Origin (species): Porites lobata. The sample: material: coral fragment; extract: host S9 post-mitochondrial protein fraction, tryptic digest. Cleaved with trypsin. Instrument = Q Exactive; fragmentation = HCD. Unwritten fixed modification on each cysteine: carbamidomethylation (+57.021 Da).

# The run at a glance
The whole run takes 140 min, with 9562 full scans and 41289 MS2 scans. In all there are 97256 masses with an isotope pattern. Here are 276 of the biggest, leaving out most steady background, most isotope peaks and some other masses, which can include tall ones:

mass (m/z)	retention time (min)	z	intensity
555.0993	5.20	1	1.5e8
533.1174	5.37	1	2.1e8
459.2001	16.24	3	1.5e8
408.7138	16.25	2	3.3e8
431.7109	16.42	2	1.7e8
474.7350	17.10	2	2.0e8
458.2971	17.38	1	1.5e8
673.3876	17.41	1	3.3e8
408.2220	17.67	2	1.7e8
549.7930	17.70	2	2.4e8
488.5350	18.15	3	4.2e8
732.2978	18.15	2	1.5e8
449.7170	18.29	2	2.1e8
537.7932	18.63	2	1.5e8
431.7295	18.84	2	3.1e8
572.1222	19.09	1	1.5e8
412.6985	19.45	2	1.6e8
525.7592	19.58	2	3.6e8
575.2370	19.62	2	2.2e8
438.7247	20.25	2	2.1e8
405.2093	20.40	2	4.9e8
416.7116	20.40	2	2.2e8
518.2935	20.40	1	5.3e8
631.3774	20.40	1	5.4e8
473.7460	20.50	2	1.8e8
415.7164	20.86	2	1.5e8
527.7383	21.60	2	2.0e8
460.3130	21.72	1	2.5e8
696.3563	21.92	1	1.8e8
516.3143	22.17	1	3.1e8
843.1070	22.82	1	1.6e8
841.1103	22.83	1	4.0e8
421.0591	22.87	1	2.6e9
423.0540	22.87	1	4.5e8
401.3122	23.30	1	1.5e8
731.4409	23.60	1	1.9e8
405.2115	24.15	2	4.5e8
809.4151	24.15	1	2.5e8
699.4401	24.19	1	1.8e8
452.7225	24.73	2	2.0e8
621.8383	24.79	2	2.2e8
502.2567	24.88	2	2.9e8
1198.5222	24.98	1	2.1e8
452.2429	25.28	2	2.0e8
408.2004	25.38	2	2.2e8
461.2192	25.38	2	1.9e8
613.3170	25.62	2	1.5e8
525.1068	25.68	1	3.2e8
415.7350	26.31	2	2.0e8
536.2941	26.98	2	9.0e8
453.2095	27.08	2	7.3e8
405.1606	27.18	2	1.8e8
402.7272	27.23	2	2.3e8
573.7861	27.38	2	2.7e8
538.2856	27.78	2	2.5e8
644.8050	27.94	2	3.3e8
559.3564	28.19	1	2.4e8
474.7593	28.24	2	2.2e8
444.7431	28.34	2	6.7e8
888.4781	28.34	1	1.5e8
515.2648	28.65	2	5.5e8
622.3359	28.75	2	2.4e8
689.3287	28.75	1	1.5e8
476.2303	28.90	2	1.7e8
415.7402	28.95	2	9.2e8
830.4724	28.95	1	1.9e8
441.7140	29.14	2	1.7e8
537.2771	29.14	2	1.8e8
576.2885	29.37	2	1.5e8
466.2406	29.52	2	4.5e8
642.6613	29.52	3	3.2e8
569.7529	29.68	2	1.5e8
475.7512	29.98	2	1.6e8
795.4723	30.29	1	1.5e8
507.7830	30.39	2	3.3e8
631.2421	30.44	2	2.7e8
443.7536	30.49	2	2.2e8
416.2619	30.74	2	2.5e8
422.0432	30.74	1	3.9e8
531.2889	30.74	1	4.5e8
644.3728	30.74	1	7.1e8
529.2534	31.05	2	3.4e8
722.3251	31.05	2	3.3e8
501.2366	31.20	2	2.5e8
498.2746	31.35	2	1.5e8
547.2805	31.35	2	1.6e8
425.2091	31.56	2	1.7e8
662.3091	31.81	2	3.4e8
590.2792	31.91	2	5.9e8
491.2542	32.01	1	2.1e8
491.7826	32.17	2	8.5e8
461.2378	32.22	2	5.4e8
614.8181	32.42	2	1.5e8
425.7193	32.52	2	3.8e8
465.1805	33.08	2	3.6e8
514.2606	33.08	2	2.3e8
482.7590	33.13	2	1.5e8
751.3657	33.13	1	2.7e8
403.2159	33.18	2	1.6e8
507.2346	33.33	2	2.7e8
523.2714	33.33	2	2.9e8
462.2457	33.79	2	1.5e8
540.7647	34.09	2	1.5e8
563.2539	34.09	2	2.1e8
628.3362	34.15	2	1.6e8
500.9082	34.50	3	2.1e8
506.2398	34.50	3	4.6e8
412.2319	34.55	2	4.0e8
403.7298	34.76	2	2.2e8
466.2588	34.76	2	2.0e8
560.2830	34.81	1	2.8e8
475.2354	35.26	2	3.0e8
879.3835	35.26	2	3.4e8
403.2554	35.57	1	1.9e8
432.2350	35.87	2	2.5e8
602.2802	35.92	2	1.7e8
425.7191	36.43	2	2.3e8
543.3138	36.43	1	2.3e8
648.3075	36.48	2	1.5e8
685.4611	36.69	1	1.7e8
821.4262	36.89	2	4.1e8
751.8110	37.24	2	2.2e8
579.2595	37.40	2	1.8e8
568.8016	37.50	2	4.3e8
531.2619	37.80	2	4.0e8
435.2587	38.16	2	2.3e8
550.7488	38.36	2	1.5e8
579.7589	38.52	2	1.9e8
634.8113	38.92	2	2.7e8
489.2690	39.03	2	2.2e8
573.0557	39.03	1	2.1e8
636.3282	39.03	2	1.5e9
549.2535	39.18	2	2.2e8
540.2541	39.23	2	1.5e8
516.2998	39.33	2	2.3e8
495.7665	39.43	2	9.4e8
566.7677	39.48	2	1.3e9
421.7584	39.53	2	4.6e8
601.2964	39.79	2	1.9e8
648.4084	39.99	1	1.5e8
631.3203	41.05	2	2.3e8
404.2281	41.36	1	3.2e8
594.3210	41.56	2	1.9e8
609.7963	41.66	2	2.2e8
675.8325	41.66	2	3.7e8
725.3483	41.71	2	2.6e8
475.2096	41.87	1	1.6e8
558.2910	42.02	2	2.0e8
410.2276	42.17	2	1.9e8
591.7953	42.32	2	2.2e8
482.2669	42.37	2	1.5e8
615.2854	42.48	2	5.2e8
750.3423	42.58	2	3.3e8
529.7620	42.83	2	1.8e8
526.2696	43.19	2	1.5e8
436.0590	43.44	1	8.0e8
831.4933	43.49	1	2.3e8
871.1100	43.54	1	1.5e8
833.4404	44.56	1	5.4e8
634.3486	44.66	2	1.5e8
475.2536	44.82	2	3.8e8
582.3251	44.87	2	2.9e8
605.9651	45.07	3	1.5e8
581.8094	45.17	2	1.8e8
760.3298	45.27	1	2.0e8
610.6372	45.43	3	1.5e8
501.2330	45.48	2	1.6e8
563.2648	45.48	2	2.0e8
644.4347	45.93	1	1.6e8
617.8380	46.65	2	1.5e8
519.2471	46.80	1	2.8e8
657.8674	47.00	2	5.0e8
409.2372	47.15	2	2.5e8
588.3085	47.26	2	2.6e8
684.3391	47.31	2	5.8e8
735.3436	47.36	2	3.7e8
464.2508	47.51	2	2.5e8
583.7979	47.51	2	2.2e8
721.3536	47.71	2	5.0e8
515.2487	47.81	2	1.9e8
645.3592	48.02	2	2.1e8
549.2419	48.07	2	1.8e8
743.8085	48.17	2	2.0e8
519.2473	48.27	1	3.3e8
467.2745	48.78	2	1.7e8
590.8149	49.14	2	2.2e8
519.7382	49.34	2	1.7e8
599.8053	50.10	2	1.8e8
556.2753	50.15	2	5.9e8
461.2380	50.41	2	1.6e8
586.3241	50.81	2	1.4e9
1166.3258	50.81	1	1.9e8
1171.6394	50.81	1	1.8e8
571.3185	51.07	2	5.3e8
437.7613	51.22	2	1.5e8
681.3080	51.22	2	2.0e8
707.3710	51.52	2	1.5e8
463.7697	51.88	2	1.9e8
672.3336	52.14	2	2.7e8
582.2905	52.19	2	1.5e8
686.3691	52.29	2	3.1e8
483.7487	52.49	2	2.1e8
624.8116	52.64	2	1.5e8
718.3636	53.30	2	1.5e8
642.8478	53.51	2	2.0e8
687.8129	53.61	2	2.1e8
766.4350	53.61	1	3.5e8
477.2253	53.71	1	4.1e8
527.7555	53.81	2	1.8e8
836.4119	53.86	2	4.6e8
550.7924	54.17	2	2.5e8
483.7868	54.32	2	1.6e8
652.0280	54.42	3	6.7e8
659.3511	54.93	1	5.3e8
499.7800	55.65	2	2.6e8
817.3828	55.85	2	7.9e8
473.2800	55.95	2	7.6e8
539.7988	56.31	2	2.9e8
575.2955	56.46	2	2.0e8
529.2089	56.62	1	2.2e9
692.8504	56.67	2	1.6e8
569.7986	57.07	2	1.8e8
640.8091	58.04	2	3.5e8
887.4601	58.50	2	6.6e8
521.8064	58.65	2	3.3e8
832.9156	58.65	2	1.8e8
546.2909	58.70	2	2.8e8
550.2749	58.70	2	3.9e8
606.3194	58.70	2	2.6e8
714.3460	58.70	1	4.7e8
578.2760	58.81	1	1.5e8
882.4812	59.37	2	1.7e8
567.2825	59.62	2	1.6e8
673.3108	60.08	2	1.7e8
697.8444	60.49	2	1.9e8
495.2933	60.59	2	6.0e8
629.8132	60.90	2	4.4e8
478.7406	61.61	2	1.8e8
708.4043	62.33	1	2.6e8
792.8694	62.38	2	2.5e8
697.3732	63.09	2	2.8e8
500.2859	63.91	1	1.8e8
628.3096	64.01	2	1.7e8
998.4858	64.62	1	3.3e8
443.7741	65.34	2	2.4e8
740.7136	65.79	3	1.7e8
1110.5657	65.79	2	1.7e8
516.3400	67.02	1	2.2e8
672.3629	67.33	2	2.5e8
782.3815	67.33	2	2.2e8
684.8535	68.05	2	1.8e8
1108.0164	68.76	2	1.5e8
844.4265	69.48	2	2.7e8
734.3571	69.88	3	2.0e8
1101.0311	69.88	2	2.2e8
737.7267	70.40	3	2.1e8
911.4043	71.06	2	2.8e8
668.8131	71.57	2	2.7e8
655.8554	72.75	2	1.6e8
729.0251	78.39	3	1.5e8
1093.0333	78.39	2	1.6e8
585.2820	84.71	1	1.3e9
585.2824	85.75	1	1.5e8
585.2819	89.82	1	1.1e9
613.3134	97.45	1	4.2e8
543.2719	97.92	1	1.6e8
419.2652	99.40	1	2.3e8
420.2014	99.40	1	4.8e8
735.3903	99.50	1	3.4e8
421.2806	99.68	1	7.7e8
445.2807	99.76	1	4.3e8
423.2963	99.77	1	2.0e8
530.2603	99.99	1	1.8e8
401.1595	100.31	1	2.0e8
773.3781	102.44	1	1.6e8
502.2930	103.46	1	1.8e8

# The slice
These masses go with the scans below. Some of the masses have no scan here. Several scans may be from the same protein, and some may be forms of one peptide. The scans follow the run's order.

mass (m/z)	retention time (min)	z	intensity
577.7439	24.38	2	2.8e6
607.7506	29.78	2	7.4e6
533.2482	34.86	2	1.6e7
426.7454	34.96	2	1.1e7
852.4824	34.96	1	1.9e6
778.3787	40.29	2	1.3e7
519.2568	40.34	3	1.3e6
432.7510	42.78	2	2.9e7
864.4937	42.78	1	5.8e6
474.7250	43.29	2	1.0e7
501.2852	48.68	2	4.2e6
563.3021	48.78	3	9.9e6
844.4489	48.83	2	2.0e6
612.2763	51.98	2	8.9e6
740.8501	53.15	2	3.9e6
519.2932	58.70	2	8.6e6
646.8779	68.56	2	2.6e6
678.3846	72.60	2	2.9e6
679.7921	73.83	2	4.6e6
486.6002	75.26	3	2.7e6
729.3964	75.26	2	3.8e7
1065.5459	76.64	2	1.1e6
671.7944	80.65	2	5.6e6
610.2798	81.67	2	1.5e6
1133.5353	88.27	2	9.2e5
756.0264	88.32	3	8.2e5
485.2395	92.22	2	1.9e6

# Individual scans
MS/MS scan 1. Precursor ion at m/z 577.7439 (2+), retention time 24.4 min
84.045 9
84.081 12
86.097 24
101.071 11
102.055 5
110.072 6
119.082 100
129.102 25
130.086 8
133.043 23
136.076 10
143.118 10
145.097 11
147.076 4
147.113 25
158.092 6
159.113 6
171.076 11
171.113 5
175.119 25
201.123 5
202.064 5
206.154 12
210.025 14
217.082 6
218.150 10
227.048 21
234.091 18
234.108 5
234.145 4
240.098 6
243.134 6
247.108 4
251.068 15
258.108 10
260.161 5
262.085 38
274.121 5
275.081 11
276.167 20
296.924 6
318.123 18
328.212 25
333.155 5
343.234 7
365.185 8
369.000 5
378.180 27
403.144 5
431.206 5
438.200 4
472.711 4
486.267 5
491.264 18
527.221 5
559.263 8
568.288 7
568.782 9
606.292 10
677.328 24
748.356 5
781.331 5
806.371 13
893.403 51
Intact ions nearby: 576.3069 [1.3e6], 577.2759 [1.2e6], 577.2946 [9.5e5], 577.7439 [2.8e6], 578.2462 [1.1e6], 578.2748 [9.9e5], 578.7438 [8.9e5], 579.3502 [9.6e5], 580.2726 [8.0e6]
Fragment assignments: 84.045 -> imm E-18, 84.081 -> imm K-17, 86.097 -> imm L/I, 102.055 -> imm E, 129.102 -> y1-18, 130.086 -> y1-17, 133.043 -> imm C(cam), 147.113 -> y1, 201.123 -> y2-17, 218.150 -> y2, 234.091 -> a2, 262.085 -> b2, 378.180 -> y3, 403.144 -> internal-SEAD, 438.200 -> y8-18^2+, 491.264 -> y4, 527.221 -> y9^2+, 606.292 -> y5, 677.328 -> y6, 806.371 -> y7, 893.403 -> y8
Best candidate: TCSEADICAK (99%)
From: Uncharacterized protein (PLOB_00025373, A0ABN8MSF6)

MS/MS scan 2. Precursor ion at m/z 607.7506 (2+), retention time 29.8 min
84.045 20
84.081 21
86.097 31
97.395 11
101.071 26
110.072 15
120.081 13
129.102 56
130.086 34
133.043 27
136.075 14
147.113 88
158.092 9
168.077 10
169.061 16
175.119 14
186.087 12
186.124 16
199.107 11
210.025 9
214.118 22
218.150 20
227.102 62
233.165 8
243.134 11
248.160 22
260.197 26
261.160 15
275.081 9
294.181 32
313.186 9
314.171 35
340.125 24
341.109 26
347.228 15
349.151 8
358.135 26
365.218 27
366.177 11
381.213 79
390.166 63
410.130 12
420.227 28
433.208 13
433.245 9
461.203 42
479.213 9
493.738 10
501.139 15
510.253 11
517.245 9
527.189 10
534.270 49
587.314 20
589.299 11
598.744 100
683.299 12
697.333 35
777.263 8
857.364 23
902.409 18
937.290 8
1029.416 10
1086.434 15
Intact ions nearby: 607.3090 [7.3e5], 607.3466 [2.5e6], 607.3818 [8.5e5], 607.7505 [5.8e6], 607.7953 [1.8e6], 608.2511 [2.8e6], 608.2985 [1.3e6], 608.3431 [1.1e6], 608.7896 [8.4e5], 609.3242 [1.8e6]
Fragment assignments: 84.045 -> imm Q-17, 84.081 -> imm K-17, 86.097 -> imm L/I, 101.071 -> a1, 129.102 -> y1-18, 130.086 -> y1-17, 133.043 -> imm C(cam), 136.075 -> imm Y, 147.113 -> y1, 158.092 -> a2, 168.077 -> b2-18, 169.061 -> b2-17, 186.087 -> b2, 260.197 -> y2, 275.081 -> internal-NC, 340.125 -> b4-18, 341.109 -> b4-17, 358.135 -> b4, 420.227 -> y3, 501.139 -> b5-17, 517.245 -> y4-17, 534.270 -> y4, 598.744 -> precursor-18^2+, 697.333 -> y5, 777.263 -> b7-18, 857.364 -> y6, 937.290 -> b8-18, 1029.416 -> y8, 1086.434 -> y9
Best candidate: QGGDCYNCLK (99%)
From: Barrier-to-autointegration factor (PLOB_00041342, A0ABN8PBX4)

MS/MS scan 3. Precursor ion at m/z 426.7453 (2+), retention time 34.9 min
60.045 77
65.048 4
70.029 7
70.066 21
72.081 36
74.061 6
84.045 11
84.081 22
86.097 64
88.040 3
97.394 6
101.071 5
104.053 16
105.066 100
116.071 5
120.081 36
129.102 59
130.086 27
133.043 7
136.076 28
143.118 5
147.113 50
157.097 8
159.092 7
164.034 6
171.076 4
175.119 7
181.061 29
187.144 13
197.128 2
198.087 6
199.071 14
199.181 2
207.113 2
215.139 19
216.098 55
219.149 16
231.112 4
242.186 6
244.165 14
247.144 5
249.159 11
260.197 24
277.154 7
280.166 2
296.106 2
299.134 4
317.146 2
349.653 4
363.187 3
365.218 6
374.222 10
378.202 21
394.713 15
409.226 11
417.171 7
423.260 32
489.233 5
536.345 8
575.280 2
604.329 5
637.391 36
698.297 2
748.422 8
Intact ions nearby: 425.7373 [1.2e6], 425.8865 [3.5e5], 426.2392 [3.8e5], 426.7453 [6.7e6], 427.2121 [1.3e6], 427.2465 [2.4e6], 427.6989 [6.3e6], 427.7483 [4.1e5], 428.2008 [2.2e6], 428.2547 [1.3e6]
Fragment assignments: 60.045 -> a1, 74.061 -> imm T, 84.045 -> imm Q-17, 84.081 -> imm K-17, 86.097 -> imm L/I, 101.071 -> imm Q, 129.102 -> y1-18, 130.086 -> y1-17, 136.076 -> imm Y, 147.113 -> y1, 187.144 -> internal-TI-28, 197.128 -> internal-TI-18, 198.087 -> b2-18, 199.071 -> b2-17, 215.139 -> internal-TI, 216.098 -> b2, 242.186 -> y2-18, 249.159 -> internal-IY-28, 260.197 -> y2, 277.154 -> internal-IY, 299.134 -> b3-18, 317.146 -> b3, 374.222 -> y6-18^2+, 378.202 -> internal-TIY, 423.260 -> y3, 536.345 -> y4, 575.280 -> b5-18, 637.391 -> y5, 748.422 -> y6-17
Best candidate: SQTIYLK (99%)
From: Uncharacterized protein (PLOB_00004700, A0ABN8N6X9)

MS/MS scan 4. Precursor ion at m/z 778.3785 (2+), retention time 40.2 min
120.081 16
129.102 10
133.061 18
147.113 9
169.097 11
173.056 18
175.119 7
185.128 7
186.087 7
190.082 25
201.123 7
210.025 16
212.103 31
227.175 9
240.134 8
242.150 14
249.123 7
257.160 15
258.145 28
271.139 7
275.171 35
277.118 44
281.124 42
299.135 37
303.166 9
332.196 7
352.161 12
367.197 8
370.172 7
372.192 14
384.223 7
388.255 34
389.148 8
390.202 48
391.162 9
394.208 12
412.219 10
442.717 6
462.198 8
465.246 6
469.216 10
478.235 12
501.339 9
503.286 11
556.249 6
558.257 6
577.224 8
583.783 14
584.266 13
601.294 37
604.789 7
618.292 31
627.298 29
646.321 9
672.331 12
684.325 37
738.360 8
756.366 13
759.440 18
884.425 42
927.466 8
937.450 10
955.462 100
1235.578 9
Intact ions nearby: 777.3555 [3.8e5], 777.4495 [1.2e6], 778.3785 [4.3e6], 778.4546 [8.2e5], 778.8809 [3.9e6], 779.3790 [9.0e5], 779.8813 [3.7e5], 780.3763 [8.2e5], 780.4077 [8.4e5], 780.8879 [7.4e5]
Fragment assignments: 133.061 -> y1, 169.097 -> b2, 173.056 -> y2-17, 190.082 -> y2, 201.123 -> internal-SL, 212.103 -> internal-PN, 240.134 -> internal-SIG-18, 242.150 -> internal-LQ, 258.145 -> internal-SIG, 281.124 -> internal-PNS-18, 299.135 -> internal-PNS, 303.166 -> y3, 370.172 -> internal-APNS, 390.202 -> y4, 412.219 -> internal-PNSI, 442.717 -> b8^2+, 469.216 -> b4, 478.235 -> b9^2+, 556.249 -> b5, 583.783 -> b11^2+, 584.266 -> y6-17, 601.294 -> y6, 618.292 -> b12-18^2+, 627.298 -> b12^2+, 672.331 -> y7, 738.360 -> b7-18, 756.366 -> b7, 884.425 -> b8, 927.466 -> a9, 937.450 -> b9-18, 955.462 -> b9, 1235.578 -> b12-18
Best candidate: PAYHSSLQAPNSIGN (99%)
From: Actin-related protein 2/3 complex subunit 3 (PLOB_00011272, A0ABN8NBY6)

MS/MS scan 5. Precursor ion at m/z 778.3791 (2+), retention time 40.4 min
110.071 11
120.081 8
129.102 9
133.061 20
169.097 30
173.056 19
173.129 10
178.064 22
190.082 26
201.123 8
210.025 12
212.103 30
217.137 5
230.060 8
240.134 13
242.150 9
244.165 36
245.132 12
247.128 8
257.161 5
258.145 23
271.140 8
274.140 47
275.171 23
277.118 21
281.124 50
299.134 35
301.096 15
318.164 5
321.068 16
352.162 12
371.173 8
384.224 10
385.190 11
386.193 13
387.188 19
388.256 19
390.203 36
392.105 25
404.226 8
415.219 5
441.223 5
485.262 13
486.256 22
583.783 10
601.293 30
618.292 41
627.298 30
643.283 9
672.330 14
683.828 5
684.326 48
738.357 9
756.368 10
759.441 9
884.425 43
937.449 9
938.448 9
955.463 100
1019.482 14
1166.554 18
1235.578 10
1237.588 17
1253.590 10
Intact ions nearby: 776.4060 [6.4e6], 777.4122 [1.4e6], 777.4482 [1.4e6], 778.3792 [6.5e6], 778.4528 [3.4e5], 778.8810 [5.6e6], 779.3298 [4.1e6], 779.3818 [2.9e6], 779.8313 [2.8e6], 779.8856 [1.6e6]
Same precursor as scan 4 and at about the same time. Shared peaks include scan 4's b9, b11^2+, b12^2+, y1, y2, y4, y6 and y7.
Fragment assignments: 110.071 -> imm H, 133.061 -> y1, 169.097 -> b2, 173.056 -> y2-17, 173.129 -> internal-SL-28, 190.082 -> y2, 201.123 -> internal-SL, 212.103 -> internal-PN, 240.134 -> internal-SIG-18, 242.150 -> internal-LQ, 258.145 -> internal-SIG, 281.124 -> internal-PNS-18, 299.134 -> internal-PNS, 390.203 -> y4, 583.783 -> b11^2+, 601.293 -> y6, 618.292 -> b12-18^2+, 627.298 -> b12^2+, 643.283 -> b6, 672.330 -> y7, 738.357 -> b7-18, 756.368 -> b7, 884.425 -> b8, 937.449 -> b9-18, 938.448 -> b9-18 iso1, 955.463 -> b9, 1166.554 -> b11, 1235.578 -> b12-18, 1253.590 -> b12
Best candidate: PAYHSSLQAPNSIGN (99%)
From: Actin-related protein 2/3 complex subunit 3 (PLOB_00011272, A0ABN8NBY6)

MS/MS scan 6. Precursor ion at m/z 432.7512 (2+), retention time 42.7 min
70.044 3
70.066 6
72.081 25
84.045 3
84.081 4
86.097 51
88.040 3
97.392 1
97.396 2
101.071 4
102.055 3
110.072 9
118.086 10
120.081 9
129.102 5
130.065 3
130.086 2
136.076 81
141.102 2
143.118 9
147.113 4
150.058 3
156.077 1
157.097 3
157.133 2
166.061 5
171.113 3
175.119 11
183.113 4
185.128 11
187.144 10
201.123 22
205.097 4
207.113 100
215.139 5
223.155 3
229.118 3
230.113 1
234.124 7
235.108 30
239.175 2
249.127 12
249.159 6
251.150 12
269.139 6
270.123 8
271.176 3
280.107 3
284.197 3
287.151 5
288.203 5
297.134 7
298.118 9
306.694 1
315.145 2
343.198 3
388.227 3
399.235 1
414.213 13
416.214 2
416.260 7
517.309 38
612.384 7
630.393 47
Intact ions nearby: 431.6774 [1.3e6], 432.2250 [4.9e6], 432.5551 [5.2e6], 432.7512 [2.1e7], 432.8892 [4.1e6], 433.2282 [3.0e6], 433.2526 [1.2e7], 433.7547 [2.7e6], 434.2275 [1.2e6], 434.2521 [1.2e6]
Fragment assignments: 84.045 -> imm Q-17, 86.097 -> imm L/I, 101.071 -> imm Q, 136.076 -> imm Y, 175.119 -> y1, 187.144 -> internal-LT-28, 207.113 -> a2, 215.139 -> internal-LT, 230.113 -> internal-TQ, 235.108 -> b2, 271.176 -> y2-17, 288.203 -> y2, 306.694 -> y5-18^2+, 343.198 -> internal-LTQ, 388.227 -> y6-18^2+, 399.235 -> y3-17, 416.260 -> y3, 517.309 -> y4, 612.384 -> y5-18, 630.393 -> y5
Best candidate: AYLTQLR (95%)
From: Actin-related protein 2/3 complex subunit 3 (PLOB_00011272, A0ABN8NBY6)

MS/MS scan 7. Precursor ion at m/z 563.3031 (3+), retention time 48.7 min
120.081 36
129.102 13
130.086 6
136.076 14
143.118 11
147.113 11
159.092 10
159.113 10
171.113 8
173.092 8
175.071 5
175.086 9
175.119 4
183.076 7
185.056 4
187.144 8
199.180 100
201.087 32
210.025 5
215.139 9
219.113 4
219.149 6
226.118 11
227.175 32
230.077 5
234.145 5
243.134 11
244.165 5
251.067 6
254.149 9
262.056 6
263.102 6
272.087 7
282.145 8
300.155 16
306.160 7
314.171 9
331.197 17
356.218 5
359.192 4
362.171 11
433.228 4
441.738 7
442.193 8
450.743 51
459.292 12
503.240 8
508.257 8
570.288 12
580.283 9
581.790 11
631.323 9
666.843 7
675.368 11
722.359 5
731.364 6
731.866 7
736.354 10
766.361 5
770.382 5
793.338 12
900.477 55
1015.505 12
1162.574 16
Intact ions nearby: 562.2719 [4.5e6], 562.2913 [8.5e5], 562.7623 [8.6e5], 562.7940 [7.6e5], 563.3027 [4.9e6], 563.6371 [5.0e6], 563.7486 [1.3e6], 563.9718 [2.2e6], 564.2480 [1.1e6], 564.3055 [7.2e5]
Fragment assignments: 120.081 -> imm F, 129.102 -> y1-18, 130.086 -> y1-17, 143.118 -> internal-AV-28, 147.113 -> y1, 171.113 -> internal-AV, 173.092 -> internal-EA-28, 183.076 -> internal-EA-18, 199.180 -> a2, 201.087 -> internal-EA, 215.139 -> internal-IE-28, 226.118 -> internal-PQ, 227.175 -> b2, 234.145 -> y2, 243.134 -> internal-IE, 263.102 -> internal-FD, 282.145 -> internal-EAV-18, 300.155 -> internal-EAV, 314.171 -> y3-17, 331.197 -> y3, 356.218 -> b3, 362.171 -> internal-VFD, 441.738 -> y8-18^2+, 442.193 -> internal-DPQT, 450.743 -> y8^2+, 459.292 -> y4, 508.257 -> y9^2+, 570.288 -> internal-PQTDK, 581.790 -> y10^2+, 631.323 -> y11^2+, 666.843 -> y12^2+, 675.368 -> y6, 722.359 -> y13-18^2+, 731.364 -> y13^2+, 731.866 -> y13^2+ iso1, 900.477 -> y8, 1015.505 -> y9, 1162.574 -> y10
Best candidate: IIEAVFDPQTDKPSK (99%)
From: Actin-related protein 2/3 complex subunit 3 (PLOB_00011272, A0ABN8NBY6)

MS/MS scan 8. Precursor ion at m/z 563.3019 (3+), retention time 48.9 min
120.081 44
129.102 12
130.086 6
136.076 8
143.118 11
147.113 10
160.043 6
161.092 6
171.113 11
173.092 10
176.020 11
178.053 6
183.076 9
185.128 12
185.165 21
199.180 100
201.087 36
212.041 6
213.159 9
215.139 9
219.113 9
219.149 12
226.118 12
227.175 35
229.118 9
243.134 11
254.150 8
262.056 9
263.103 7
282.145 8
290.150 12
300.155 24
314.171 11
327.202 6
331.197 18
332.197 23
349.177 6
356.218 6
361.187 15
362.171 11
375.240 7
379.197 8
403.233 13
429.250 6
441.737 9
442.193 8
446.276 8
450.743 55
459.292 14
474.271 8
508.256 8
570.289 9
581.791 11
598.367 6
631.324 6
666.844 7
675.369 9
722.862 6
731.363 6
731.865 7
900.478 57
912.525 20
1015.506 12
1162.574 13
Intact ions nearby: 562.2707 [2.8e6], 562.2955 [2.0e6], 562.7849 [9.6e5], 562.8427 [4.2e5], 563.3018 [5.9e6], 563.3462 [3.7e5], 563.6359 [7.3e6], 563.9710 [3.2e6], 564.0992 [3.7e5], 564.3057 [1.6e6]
The same precursor as scan 7 and at about the same time. Shared peaks include scan 7's y8^2+, y9, y9^2+, y10, y10^2+, y11^2+, y12^2+ and y13^2+.
Fragment assignments: 120.081 -> imm F, 129.102 -> y1-18, 130.086 -> y1-17, 143.118 -> internal-AV-28, 147.113 -> y1, 171.113 -> internal-AV, 173.092 -> internal-EA-28, 183.076 -> internal-EA-18, 199.180 -> a2, 201.087 -> internal-EA, 215.139 -> internal-IE-28, 226.118 -> internal-PQ, 227.175 -> b2, 243.134 -> internal-IE, 263.103 -> internal-FD, 282.145 -> internal-EAV-18, 300.155 -> internal-EAV, 314.171 -> y3-17, 331.197 -> y3, 356.218 -> b3, 362.171 -> internal-VFD, 441.737 -> y8-18^2+, 442.193 -> internal-DPQT, 450.743 -> y8^2+, 459.292 -> y4, 508.256 -> y9^2+, 570.289 -> internal-PQTDK, 581.791 -> y10^2+, 631.324 -> y11^2+, 666.844 -> y12^2+, 675.369 -> y6, 731.363 -> y13^2+, 731.865 -> y13^2+ iso1, 900.478 -> y8, 1015.506 -> y9, 1162.574 -> y10
Best candidate: IIEAVFDPQTDKPSK (99%)
From: Actin-related protein 2/3 complex subunit 3 (PLOB_00011272, A0ABN8NBY6)

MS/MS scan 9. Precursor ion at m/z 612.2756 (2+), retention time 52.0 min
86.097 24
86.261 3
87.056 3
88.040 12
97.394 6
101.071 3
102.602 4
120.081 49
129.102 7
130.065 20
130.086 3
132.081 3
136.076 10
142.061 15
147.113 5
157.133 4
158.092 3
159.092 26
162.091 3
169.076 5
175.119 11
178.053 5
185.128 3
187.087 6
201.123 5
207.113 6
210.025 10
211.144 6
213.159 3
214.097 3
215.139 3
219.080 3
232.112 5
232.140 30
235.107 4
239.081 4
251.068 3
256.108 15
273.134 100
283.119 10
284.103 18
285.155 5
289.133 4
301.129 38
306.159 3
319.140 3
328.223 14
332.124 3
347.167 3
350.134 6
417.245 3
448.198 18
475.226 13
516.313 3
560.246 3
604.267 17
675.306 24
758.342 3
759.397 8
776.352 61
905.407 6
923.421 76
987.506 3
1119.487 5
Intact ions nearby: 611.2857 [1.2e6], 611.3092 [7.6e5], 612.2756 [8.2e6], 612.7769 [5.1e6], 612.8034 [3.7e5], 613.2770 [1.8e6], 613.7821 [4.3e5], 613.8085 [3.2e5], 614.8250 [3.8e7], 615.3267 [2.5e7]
Fragment assignments: 87.056 -> a1, 88.040 -> imm D, 101.071 -> imm Q, 120.081 -> imm F, 158.092 -> y1-17, 159.092 -> imm W, 175.119 -> y1, 232.140 -> y2, 273.134 -> a2, 283.119 -> b2-18, 284.103 -> b2-17, 301.129 -> b2, 347.167 -> y3, 448.198 -> b3, 475.226 -> y4, 604.267 -> y5, 675.306 -> y6, 758.342 -> y7-18, 776.352 -> y7, 905.407 -> y8-18, 923.421 -> y8
Best candidate: NWFTAEQDGR (99%)
From: Uncharacterized protein (PLOB_00004700, A0ABN8N6X9)

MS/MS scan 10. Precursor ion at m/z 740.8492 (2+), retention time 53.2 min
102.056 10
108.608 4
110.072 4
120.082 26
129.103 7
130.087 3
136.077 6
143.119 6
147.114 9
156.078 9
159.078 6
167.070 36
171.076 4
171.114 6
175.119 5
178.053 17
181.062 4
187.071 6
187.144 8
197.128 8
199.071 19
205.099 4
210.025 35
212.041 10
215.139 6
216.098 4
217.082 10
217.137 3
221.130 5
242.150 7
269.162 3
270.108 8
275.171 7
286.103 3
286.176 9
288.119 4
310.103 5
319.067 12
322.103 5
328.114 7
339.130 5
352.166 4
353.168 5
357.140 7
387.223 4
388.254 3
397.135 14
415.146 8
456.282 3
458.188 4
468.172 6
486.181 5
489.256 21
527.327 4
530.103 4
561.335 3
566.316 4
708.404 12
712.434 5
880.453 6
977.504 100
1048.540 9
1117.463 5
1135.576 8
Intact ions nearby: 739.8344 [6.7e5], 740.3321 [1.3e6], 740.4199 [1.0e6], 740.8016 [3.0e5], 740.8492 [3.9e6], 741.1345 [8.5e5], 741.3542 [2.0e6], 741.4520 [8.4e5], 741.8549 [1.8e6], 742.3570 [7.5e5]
Fragment assignments: 102.056 -> a1, 120.082 -> imm F, 159.078 -> internal-SA, 175.119 -> y1, 199.071 -> b2-18, 217.082 -> b2, 270.108 -> internal-PGD, 288.119 -> internal-ESA, 328.114 -> b3-18, 387.223 -> internal-SLSV, 415.146 -> b4-18, 486.181 -> b5-18, 489.256 -> y9^2+, 561.335 -> y5, 708.404 -> y6, 880.453 -> y8, 977.504 -> y9, 1048.540 -> y10, 1135.576 -> y11
Best candidate: ESESAPGDFSLSVR (99%)
From: Uncharacterized protein (PLOB_00004700, A0ABN8N6X9)

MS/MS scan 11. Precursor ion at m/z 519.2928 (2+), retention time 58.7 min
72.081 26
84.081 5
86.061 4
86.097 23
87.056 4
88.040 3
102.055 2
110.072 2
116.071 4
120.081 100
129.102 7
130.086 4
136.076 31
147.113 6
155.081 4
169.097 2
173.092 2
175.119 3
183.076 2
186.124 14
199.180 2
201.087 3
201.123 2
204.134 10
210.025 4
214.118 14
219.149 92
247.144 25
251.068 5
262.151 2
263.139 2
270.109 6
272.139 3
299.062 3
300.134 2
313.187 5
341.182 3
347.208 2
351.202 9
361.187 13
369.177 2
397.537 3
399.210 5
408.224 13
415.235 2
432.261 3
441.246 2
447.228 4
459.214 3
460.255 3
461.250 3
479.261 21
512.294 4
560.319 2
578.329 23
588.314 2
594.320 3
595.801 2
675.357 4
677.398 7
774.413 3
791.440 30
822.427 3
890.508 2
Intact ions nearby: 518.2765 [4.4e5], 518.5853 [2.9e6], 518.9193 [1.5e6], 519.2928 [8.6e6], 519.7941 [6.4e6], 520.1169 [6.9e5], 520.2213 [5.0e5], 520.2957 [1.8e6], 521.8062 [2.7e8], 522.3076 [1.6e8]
Fragment assignments: 72.081 -> imm V, 84.081 -> imm K-17, 87.056 -> imm N, 120.081 -> imm F, 129.102 -> y1-18, 130.086 -> y1-17, 147.113 -> y1, 186.124 -> y2-18, 204.134 -> y2, 214.118 -> internal-VN, 219.149 -> a2, 247.144 -> b2, 313.187 -> internal-VNV, 351.202 -> y3, 361.187 -> b3, 408.224 -> y4, 432.261 -> a4, 460.255 -> b4, 479.261 -> y5, 578.329 -> y6, 677.398 -> y7, 774.413 -> y8-17, 791.440 -> y8, 890.508 -> y9
Best candidate: FVNVVAGFGK (99%)
From: Ubiquitin-like domain-containing protein (PLOB_00041382, A0ABN8PC55)

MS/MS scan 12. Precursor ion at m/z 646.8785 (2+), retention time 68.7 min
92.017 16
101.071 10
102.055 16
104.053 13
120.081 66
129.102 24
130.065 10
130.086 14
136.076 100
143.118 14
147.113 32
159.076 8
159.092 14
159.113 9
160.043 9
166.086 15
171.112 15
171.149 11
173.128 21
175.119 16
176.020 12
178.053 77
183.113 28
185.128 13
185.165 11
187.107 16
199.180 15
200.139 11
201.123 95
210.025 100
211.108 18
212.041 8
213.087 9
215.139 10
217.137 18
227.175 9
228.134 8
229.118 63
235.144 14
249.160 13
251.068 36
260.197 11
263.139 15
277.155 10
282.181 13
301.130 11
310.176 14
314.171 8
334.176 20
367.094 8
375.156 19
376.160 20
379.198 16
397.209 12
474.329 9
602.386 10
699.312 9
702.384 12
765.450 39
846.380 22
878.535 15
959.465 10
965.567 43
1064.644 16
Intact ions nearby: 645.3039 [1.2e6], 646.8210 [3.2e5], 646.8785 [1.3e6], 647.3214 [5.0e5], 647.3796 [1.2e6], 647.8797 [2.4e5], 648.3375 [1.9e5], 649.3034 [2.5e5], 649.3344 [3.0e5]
Fragment assignments: 101.071 -> imm Q, 102.055 -> a1, 129.102 -> y1-18, 130.086 -> y1-17, 136.076 -> imm Y, 147.113 -> y1, 201.123 -> a2, 211.108 -> b2-18, 229.118 -> b2, 260.197 -> y2, 310.176 -> b3-18, 397.209 -> b4-18, 474.329 -> y4, 602.386 -> y5, 765.450 -> y6, 878.535 -> y7, 965.567 -> y8, 1064.644 -> y9
Best candidate: EVVSLYQTLIK (99%)
From: 26S proteasome non-ATPase regulatory subunit 8 (PLOB_00007518, A0ABN8QLS4)

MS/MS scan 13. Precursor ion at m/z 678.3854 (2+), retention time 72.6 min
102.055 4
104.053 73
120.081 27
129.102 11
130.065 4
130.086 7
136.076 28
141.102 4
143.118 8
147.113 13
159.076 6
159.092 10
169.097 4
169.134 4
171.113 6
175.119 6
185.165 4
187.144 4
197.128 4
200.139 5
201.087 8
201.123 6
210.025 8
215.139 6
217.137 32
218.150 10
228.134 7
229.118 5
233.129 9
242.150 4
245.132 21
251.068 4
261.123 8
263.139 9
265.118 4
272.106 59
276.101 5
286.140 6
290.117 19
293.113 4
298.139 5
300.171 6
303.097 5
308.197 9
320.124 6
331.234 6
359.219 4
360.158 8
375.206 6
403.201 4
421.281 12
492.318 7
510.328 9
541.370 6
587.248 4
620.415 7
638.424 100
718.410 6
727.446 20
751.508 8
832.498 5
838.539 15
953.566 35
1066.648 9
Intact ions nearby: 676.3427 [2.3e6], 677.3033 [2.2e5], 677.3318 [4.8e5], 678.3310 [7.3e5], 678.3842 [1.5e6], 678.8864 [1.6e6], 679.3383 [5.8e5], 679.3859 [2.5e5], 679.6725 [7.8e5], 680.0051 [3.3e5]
Fragment assignments: 104.053 -> imm M, 129.102 -> y1-18, 130.086 -> y1-17, 147.113 -> y1, 159.076 -> b2, 200.139 -> y2-18, 201.123 -> y2-17, 217.137 -> internal-MI-28, 218.150 -> y2, 229.118 -> internal-ID, 245.132 -> internal-MI, 272.106 -> b3-18, 290.117 -> b3, 308.197 -> internal-LPP, 331.234 -> y3, 360.158 -> internal-MID, 375.206 -> a4, 403.201 -> b4, 421.281 -> internal-LPPL, 492.318 -> internal-PPLLA, 541.370 -> y5, 587.248 -> b6-18, 638.424 -> y6, 751.508 -> y7, 838.539 -> y8, 953.566 -> y9, 1066.648 -> y10
Best candidate: GTMIDSLPPLLAK (99%)
From: FAD-binding PCMH-type domain-containing protein (PLOB_00022095, A0ABN8NQM4)

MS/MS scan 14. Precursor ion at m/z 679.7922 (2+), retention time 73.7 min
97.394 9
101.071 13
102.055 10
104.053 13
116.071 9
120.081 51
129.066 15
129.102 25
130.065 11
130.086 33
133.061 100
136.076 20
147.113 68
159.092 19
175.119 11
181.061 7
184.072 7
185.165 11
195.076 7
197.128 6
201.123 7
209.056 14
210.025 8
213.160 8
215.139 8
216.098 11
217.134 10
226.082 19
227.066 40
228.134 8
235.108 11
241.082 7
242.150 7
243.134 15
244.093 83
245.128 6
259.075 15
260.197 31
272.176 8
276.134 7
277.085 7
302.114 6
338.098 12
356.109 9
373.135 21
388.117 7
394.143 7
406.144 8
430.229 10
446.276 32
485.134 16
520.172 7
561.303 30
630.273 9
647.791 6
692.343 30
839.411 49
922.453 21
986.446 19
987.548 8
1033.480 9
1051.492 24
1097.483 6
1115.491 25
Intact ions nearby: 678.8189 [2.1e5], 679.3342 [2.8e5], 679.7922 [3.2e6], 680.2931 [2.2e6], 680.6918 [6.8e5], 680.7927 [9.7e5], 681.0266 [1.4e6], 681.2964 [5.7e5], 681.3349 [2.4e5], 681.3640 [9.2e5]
Fragment assignments: 101.071 -> imm Q, 102.055 -> imm E, 104.053 -> imm M, 120.081 -> imm F, 129.102 -> y1-18, 130.086 -> y1-17, 147.113 -> y1, 159.092 -> imm W, 216.098 -> a2, 226.082 -> b2-18, 227.066 -> b2-17, 244.093 -> b2, 259.075 -> internal-EM(ox)-18, 260.197 -> y2, 277.085 -> internal-EM(ox), 302.114 -> internal-DW, 356.109 -> b3-17, 373.135 -> b3, 394.143 -> internal-FMD, 446.276 -> y3, 520.172 -> b4, 561.303 -> y4, 647.791 -> precursor-64^2+, 692.343 -> y5, 839.411 -> y6, 922.453 -> y7-64, 986.446 -> y7, 1051.492 -> y8-64, 1097.483 -> y8-18, 1115.491 -> y8
Best candidate: DQEM(ox)FMDWIK (99%)
From: Barrier-to-autointegration factor (PLOB_00041342, A0ABN8PBX4)

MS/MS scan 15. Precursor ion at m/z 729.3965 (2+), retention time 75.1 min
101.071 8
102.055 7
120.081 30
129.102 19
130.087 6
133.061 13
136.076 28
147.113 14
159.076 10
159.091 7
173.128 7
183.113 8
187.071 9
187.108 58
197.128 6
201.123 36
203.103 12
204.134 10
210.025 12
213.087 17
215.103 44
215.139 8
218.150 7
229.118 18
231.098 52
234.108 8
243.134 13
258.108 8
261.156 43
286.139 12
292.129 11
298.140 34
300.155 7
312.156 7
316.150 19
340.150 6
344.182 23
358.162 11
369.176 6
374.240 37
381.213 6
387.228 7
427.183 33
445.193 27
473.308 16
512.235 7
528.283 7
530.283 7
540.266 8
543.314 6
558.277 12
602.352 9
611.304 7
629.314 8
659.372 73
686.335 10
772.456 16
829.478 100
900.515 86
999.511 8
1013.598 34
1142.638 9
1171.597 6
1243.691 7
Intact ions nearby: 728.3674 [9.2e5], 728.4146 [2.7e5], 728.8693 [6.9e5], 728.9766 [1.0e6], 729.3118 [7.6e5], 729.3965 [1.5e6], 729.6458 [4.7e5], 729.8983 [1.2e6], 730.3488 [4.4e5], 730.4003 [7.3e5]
Fragment assignments: 102.055 -> imm E, 129.102 -> y1-18, 130.087 -> y1-17, 147.113 -> y1, 159.076 -> internal-GE-28, 173.128 -> internal-VT-28, 183.113 -> internal-VT-18, 187.071 -> internal-GE, 187.108 -> a2, 201.123 -> internal-VT, 203.103 -> internal-TE-28, 204.134 -> y2, 213.087 -> internal-TE-18, 215.103 -> b2, 215.139 -> internal-EL-28, 229.118 -> internal-EV, 231.098 -> internal-TE, 243.134 -> internal-EL, 261.156 -> y3, 286.139 -> internal-GEV, 298.140 -> b3-18, 300.155 -> internal-IGE, 316.150 -> b3, 344.182 -> internal-TEL, 374.240 -> y4, 427.183 -> b4-18, 445.193 -> b4, 473.308 -> y5, 530.283 -> a5, 540.266 -> b5-18, 558.277 -> b5, 602.352 -> y6, 611.304 -> b6-18, 629.314 -> b6, 659.372 -> y7, 686.335 -> b7, 772.456 -> y8, 829.478 -> y9, 900.515 -> y10, 1013.598 -> y11, 1142.638 -> y12, 1243.691 -> y13
Best candidate: DVTELAGIGEVLGGK (99%)
From: Barrier-to-autointegration factor (PLOB_00041342, A0ABN8PBX4)

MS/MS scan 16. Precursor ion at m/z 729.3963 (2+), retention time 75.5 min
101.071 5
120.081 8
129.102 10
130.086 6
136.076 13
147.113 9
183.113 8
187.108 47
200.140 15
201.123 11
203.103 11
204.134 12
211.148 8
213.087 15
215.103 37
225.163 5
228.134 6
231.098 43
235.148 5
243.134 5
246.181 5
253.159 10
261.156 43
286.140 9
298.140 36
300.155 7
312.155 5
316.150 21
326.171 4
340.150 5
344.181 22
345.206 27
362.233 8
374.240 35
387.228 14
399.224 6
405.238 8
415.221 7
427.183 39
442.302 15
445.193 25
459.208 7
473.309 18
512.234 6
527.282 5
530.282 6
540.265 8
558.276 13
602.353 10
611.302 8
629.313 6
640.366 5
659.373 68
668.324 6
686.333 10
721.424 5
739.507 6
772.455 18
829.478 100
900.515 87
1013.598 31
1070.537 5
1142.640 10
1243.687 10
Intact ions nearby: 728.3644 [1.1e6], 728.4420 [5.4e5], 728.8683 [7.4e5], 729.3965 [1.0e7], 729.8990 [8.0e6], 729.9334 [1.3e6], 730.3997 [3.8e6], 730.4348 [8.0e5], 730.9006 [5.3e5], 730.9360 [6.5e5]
Same precursor as scan 15 and at about the same time. Recurring here: that scan's y6, y7, y8, y9, y10, y11, y12 and y13.
Fragment assignments: 129.102 -> y1-18, 130.086 -> y1-17, 147.113 -> y1, 183.113 -> internal-VT-18, 187.108 -> a2, 201.123 -> internal-VT, 203.103 -> internal-TE-28, 204.134 -> y2, 213.087 -> internal-TE-18, 215.103 -> b2, 228.134 -> internal-GIG, 231.098 -> internal-TE, 243.134 -> internal-EL, 261.156 -> y3, 286.140 -> internal-GEV, 298.140 -> b3-18, 300.155 -> internal-IGE, 316.150 -> b3, 326.171 -> internal-TEL-18, 344.181 -> internal-TEL, 374.240 -> y4, 399.224 -> internal-IGEV, 415.221 -> internal-TELA, 427.183 -> b4-18, 445.193 -> b4, 473.309 -> y5, 530.282 -> a5, 540.265 -> b5-18, 558.276 -> b5, 602.353 -> y6, 611.302 -> b6-18, 629.313 -> b6, 659.373 -> y7, 668.324 -> b7-18, 686.333 -> b7, 772.455 -> y8, 829.478 -> y9, 900.515 -> y10, 1013.598 -> y11, 1142.640 -> y12, 1243.687 -> y13
Best candidate: DVTELAGIGEVLGGK (99%)
From: Barrier-to-autointegration factor (PLOB_00041342, A0ABN8PBX4)

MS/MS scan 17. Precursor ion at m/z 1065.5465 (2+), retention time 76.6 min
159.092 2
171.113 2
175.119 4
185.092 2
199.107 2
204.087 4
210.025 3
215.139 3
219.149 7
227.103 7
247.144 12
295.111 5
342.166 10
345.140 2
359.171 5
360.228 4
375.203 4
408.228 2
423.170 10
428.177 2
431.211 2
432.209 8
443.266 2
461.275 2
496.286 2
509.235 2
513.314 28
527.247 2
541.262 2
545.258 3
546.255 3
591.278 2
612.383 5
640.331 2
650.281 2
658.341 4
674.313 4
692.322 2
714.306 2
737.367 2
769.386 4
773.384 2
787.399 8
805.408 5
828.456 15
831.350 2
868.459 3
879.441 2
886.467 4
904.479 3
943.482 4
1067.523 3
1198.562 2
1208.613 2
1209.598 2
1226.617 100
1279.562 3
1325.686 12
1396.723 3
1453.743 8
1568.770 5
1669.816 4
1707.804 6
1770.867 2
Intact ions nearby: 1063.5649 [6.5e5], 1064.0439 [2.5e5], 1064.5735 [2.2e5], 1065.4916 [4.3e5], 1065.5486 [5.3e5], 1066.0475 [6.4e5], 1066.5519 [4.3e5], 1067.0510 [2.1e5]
Fragment assignments: 159.092 -> imm W, 171.113 -> internal-AV, 175.119 -> y1, 215.139 -> internal-LT, 219.149 -> a2, 247.144 -> b2, 345.140 -> internal-TDGA, 360.228 -> b3, 431.211 -> internal-LTTD, 443.266 -> b4-18, 461.275 -> b4, 496.286 -> y5-17, 513.314 -> y5, 612.383 -> y6, 714.306 -> internal-PWDSEV, 787.399 -> b8-18, 805.408 -> b8, 828.456 -> y8, 886.467 -> b9-18, 904.479 -> b9, 943.482 -> y9, 1208.613 -> y11-18, 1209.598 -> y11-17, 1226.617 -> y11, 1325.686 -> y12, 1396.723 -> y13, 1453.743 -> y14, 1568.770 -> y15, 1669.816 -> y16, 1770.867 -> y17
Best candidate: FVLTTDGAVPWDSEVPGAIR (99%)
From: Protein OSCP1 (PLOB_00006322, A0ABN8QHV3)

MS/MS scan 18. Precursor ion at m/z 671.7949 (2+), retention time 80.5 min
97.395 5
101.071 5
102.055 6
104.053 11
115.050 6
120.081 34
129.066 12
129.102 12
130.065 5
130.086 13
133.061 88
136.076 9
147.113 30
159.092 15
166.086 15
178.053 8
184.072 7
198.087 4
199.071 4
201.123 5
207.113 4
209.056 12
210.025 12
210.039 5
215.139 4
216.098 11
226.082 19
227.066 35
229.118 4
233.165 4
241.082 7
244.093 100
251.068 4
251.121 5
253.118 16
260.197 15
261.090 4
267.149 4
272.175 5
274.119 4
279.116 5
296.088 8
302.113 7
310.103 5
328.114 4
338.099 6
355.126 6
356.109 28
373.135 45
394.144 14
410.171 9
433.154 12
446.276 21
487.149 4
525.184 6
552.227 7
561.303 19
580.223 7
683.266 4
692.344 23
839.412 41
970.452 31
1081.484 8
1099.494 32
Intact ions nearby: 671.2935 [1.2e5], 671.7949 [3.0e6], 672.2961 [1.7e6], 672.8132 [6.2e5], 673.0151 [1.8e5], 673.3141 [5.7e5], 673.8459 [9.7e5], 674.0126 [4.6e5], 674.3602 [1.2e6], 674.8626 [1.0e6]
Compared with scan 14, this peptide measures about 15.99 Da lighter. The peaks in common include that scan's b2, b3, y1, y2, y3, y4, y5 and y6. Moved by the same mass: that scan's y7 to 970.452, y8 to 1099.494.
Fragment assignments: 101.071 -> imm Q, 102.055 -> imm E, 104.053 -> imm M, 120.081 -> imm F, 129.102 -> y1-18, 130.086 -> y1-17, 147.113 -> y1, 159.092 -> imm W, 216.098 -> a2, 226.082 -> b2-18, 227.066 -> b2-17, 244.093 -> b2, 251.121 -> internal-MF-28, 260.197 -> y2, 261.090 -> internal-EM, 274.119 -> internal-DW-28, 279.116 -> internal-MF, 302.113 -> internal-DW, 355.126 -> b3-18, 356.109 -> b3-17, 373.135 -> b3, 394.144 -> internal-FMD, 433.154 -> internal-MDW, 446.276 -> y3, 487.149 -> b4-17, 525.184 -> internal-MFMD, 561.303 -> y4, 580.223 -> internal-FMDW, 692.344 -> y5, 839.412 -> y6, 970.452 -> y7, 1081.484 -> y8-18, 1099.494 -> y8
Best candidate: DQEMFMDWIK (99%)
From: Barrier-to-autointegration factor (PLOB_00041342, A0ABN8PBX4)

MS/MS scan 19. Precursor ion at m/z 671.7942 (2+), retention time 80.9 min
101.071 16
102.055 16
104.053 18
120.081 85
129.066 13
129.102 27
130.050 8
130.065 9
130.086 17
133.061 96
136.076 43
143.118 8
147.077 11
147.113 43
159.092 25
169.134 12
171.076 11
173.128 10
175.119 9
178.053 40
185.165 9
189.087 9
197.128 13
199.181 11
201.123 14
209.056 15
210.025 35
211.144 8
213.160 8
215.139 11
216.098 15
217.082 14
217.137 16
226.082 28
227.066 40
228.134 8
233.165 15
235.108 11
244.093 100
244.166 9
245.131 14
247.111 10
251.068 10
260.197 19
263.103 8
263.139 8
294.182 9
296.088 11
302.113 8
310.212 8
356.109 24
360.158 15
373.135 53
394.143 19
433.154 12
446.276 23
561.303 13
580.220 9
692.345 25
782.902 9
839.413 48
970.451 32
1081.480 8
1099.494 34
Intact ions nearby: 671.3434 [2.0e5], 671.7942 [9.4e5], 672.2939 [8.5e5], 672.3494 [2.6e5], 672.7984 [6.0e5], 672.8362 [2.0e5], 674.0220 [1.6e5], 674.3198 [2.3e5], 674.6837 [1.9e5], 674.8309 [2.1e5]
The same precursor as scan 18 and at about the same time. Shared peaks include scan 18's y1, y2, y3, y4, y5, y6, y7 and y8.
Fragment assignments: 101.071 -> imm Q, 102.055 -> imm E, 104.053 -> imm M, 120.081 -> imm F, 129.102 -> y1-18, 130.086 -> y1-17, 147.113 -> y1, 159.092 -> imm W, 216.098 -> a2, 226.082 -> b2-18, 227.066 -> b2-17, 244.093 -> b2, 260.197 -> y2, 302.113 -> internal-DW, 356.109 -> b3-17, 373.135 -> b3, 394.143 -> internal-FMD, 433.154 -> internal-MDW, 446.276 -> y3, 561.303 -> y4, 580.220 -> internal-FMDW, 692.345 -> y5, 839.413 -> y6, 970.451 -> y7, 1081.480 -> y8-18, 1099.494 -> y8
Best candidate: DQEMFMDWIK (99%)
From: Barrier-to-autointegration factor (PLOB_00041342, A0ABN8PBX4)

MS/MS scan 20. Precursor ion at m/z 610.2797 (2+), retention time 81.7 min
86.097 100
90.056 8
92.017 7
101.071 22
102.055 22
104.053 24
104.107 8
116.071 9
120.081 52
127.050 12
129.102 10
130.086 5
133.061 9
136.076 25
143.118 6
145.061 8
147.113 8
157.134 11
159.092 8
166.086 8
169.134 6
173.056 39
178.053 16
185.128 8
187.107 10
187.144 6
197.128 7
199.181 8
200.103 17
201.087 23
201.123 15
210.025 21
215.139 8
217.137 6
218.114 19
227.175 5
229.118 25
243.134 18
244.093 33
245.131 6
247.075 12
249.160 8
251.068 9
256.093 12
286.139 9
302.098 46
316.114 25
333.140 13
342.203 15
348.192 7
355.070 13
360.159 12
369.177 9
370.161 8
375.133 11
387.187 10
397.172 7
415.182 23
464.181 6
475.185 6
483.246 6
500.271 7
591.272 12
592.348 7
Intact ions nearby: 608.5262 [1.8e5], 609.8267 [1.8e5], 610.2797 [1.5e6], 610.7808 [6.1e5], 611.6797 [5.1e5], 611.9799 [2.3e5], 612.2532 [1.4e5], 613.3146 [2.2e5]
Fragment assignments: 86.097 -> imm L/I, 90.056 -> y1, 101.071 -> imm Q, 102.055 -> imm E, 104.053 -> imm M, 145.061 -> a2, 173.056 -> b2, 200.103 -> y2-18, 201.087 -> y2-17, 218.114 -> y2, 302.098 -> b3, 316.114 -> y3-17, 333.140 -> y3, 342.203 -> internal-LLD, 360.159 -> internal-DLM, 375.133 -> internal-MDQ, 387.187 -> a4, 397.172 -> b4-18, 415.182 -> b4, 464.181 -> y4, 475.185 -> internal-DLMD
Best candidate: GDELLDLMDQA (99%)
From: Protein OSCP1 (PLOB_00006322, A0ABN8QHV3)

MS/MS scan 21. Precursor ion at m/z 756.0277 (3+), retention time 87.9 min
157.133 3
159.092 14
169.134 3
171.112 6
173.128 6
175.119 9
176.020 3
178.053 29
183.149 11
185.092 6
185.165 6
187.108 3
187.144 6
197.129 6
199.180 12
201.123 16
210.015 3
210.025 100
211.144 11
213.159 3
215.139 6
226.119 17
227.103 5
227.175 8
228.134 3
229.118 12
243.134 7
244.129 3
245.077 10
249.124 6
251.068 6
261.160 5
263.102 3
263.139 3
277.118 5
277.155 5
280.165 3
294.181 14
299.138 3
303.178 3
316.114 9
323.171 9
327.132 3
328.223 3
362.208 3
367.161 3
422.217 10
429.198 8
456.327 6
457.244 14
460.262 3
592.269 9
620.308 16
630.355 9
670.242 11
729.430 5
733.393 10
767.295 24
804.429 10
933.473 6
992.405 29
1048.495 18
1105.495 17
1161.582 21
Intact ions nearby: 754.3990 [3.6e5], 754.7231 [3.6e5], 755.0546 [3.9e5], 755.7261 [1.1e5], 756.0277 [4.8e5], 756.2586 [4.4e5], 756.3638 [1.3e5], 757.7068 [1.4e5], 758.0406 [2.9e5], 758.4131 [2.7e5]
Fragment assignments: 226.119 -> b3, 277.155 -> y2-17, 294.181 -> y2, 316.114 -> internal-DEA, 323.171 -> b4, 327.132 -> internal-PGDG, 367.161 -> internal-PPGD, 429.198 -> internal-IDEA, 457.244 -> y3, 592.269 -> b7, 620.308 -> y4, 733.393 -> y5, 804.429 -> y6, 933.473 -> y7, 992.405 -> b11, 1048.495 -> y8, 1105.495 -> b12, 1161.582 -> y9
Best candidate: GPAPPGDGNNDIIDEAIYYFK (99%)
From: Actin-related protein 2/3 complex subunit 3 (PLOB_00011272, A0ABN8NBY6)

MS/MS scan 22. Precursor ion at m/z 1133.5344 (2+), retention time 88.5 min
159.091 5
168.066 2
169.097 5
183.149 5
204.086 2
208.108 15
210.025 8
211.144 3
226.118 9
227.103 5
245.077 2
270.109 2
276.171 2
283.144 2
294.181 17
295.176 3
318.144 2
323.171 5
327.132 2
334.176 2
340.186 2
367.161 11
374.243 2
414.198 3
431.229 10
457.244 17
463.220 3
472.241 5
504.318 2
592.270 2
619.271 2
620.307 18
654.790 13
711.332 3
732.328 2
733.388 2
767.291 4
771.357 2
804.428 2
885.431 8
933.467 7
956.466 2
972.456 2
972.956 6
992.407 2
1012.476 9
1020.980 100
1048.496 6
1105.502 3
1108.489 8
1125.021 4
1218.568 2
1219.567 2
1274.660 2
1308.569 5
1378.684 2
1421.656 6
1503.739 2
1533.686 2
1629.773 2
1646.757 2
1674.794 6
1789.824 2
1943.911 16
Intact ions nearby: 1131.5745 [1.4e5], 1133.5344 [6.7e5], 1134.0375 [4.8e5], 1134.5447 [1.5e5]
The same neutral mass as scan 21, at another charge. Shared peaks include scan 21's b12, y2, y3, y4, y5, y6, y7 and y8.
Fragment assignments: 169.097 -> internal-PA, 208.108 -> b3-18, 226.118 -> b3, 245.077 -> internal-DE, 270.109 -> internal-PGD, 276.171 -> y2-18, 294.181 -> y2, 295.176 -> a4, 323.171 -> b4, 327.132 -> internal-YY, 367.161 -> internal-PPGD, 457.244 -> y3, 592.270 -> b7, 620.307 -> y4, 733.388 -> y5, 804.428 -> y6, 933.467 -> y7, 972.456 -> y17^2+, 992.407 -> b11, 1012.476 -> y18-17^2+, 1020.980 -> y18^2+, 1048.496 -> y8, 1105.502 -> b12, 1125.021 -> precursor-17^2+, 1218.568 -> b13, 1219.567 -> b13 iso1, 1274.660 -> y10, 1503.739 -> y12, 1533.686 -> b16, 1646.757 -> b17, 1674.794 -> y14, 1789.824 -> y15, 1943.911 -> y17
Best candidate: GPAPPGDGNNDIIDEAIYYFK (99%)
From: Actin-related protein 2/3 complex subunit 3 (PLOB_00011272, A0ABN8NBY6)

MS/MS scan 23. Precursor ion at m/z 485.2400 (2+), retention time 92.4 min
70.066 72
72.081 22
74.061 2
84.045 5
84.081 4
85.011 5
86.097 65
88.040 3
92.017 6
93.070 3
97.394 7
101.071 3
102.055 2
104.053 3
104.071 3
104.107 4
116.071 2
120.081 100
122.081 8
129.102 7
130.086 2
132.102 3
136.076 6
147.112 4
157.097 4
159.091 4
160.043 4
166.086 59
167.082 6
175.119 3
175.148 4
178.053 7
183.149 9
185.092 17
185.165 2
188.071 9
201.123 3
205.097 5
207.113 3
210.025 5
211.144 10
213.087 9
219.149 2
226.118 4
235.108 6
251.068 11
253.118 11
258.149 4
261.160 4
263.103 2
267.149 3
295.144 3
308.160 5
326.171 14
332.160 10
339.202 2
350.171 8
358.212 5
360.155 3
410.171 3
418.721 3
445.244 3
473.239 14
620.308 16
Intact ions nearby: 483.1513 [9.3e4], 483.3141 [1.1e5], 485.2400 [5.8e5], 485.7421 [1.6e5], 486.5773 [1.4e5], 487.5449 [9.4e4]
Fragment assignments: none
Best candidate: unassigned

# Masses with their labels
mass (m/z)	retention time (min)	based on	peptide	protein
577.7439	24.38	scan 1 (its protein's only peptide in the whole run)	TCSEADICAK	Uncharacterized protein (A0ABN8MSF6) (rests on one peptide)
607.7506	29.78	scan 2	QGGDCYNCLK	Barrier-to-autointegration factor (A0ABN8PBX4)
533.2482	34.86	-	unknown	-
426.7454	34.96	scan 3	SQTIYLK	Uncharacterized protein (A0ABN8N6X9)
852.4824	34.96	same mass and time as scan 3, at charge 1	SQTIYLK	Uncharacterized protein (A0ABN8N6X9)
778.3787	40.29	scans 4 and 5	PAYHSSLQAPNSIGN	Actin-related protein 2/3 complex subunit 3 (A0ABN8NBY6)
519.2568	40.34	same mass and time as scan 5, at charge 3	PAYHSSLQAPNSIGN	Actin-related protein 2/3 complex subunit 3 (A0ABN8NBY6)
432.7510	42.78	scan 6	AYLTQLR	Actin-related protein 2/3 complex subunit 3 (A0ABN8NBY6)
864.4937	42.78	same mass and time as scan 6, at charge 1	AYLTQLR	Actin-related protein 2/3 complex subunit 3 (A0ABN8NBY6)
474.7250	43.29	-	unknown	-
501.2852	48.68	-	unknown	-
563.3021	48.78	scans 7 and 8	IIEAVFDPQTDKPSK	Actin-related protein 2/3 complex subunit 3 (A0ABN8NBY6)
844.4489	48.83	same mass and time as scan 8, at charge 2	IIEAVFDPQTDKPSK	Actin-related protein 2/3 complex subunit 3 (A0ABN8NBY6)
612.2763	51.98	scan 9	NWFTAEQDGR	Uncharacterized protein (A0ABN8N6X9)
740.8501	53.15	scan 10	ESESAPGDFSLSVR	Uncharacterized protein (A0ABN8N6X9)
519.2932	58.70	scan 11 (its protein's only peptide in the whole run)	FVNVVAGFGK	Ubiquitin-like domain-containing protein (A0ABN8PC55) (rests on one peptide)
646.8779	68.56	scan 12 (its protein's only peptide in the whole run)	EVVSLYQTLIK	26S proteasome non-ATPase regulatory subunit 8 (A0ABN8QLS4) (rests on one peptide)
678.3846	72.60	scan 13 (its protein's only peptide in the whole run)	GTMIDSLPPLLAK	FAD-binding PCMH-type domain-containing protein (A0ABN8NQM4) (rests on one peptide)
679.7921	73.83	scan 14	DQEM(ox)FMDWIK	Barrier-to-autointegration factor (A0ABN8PBX4)
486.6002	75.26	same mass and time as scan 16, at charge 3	DVTELAGIGEVLGGK	Barrier-to-autointegration factor (A0ABN8PBX4)
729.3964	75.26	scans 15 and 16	DVTELAGIGEVLGGK	Barrier-to-autointegration factor (A0ABN8PBX4)
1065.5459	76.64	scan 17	FVLTTDGAVPWDSEVPGAIR	Protein OSCP1 (A0ABN8QHV3)
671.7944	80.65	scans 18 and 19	DQEMFMDWIK	Barrier-to-autointegration factor (A0ABN8PBX4)
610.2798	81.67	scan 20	GDELLDLMDQA	Protein OSCP1 (A0ABN8QHV3)
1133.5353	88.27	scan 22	GPAPPGDGNNDIIDEAIYYFK	Actin-related protein 2/3 complex subunit 3 (A0ABN8NBY6)
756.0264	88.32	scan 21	GPAPPGDGNNDIIDEAIYYFK	Actin-related protein 2/3 complex subunit 3 (A0ABN8NBY6)
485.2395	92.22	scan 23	unknown	-

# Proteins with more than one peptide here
- Scans 2, 14, 15, 16, 18 and 19: 3 peptides of Barrier-to-autointegration factor (PLOB_00041342, A0ABN8PBX4). These scans cover residues 20-34, 56-65 and 74-83 of its 131 residues.
- Scans 3, 9 and 10: 3 peptides of Uncharacterized protein (PLOB_00004700, A0ABN8N6X9). These scans cover residues 35-44, 87-100 and 143-149 of its 485 residues.
- Scans 4, 5, 6, 7, 8, 21 and 22: 4 peptides of Actin-related protein 2/3 complex subunit 3 (PLOB_00011272, A0ABN8NBY6). These scans cover residues 2-16, 28-48, 129-135 and 142-156 of its 176 residues.
- Scans 17 and 20: 2 peptides of Protein OSCP1 (PLOB_00006322, A0ABN8QHV3). These scans cover residues 875-894 and 1067-1077 of its 1077 residues.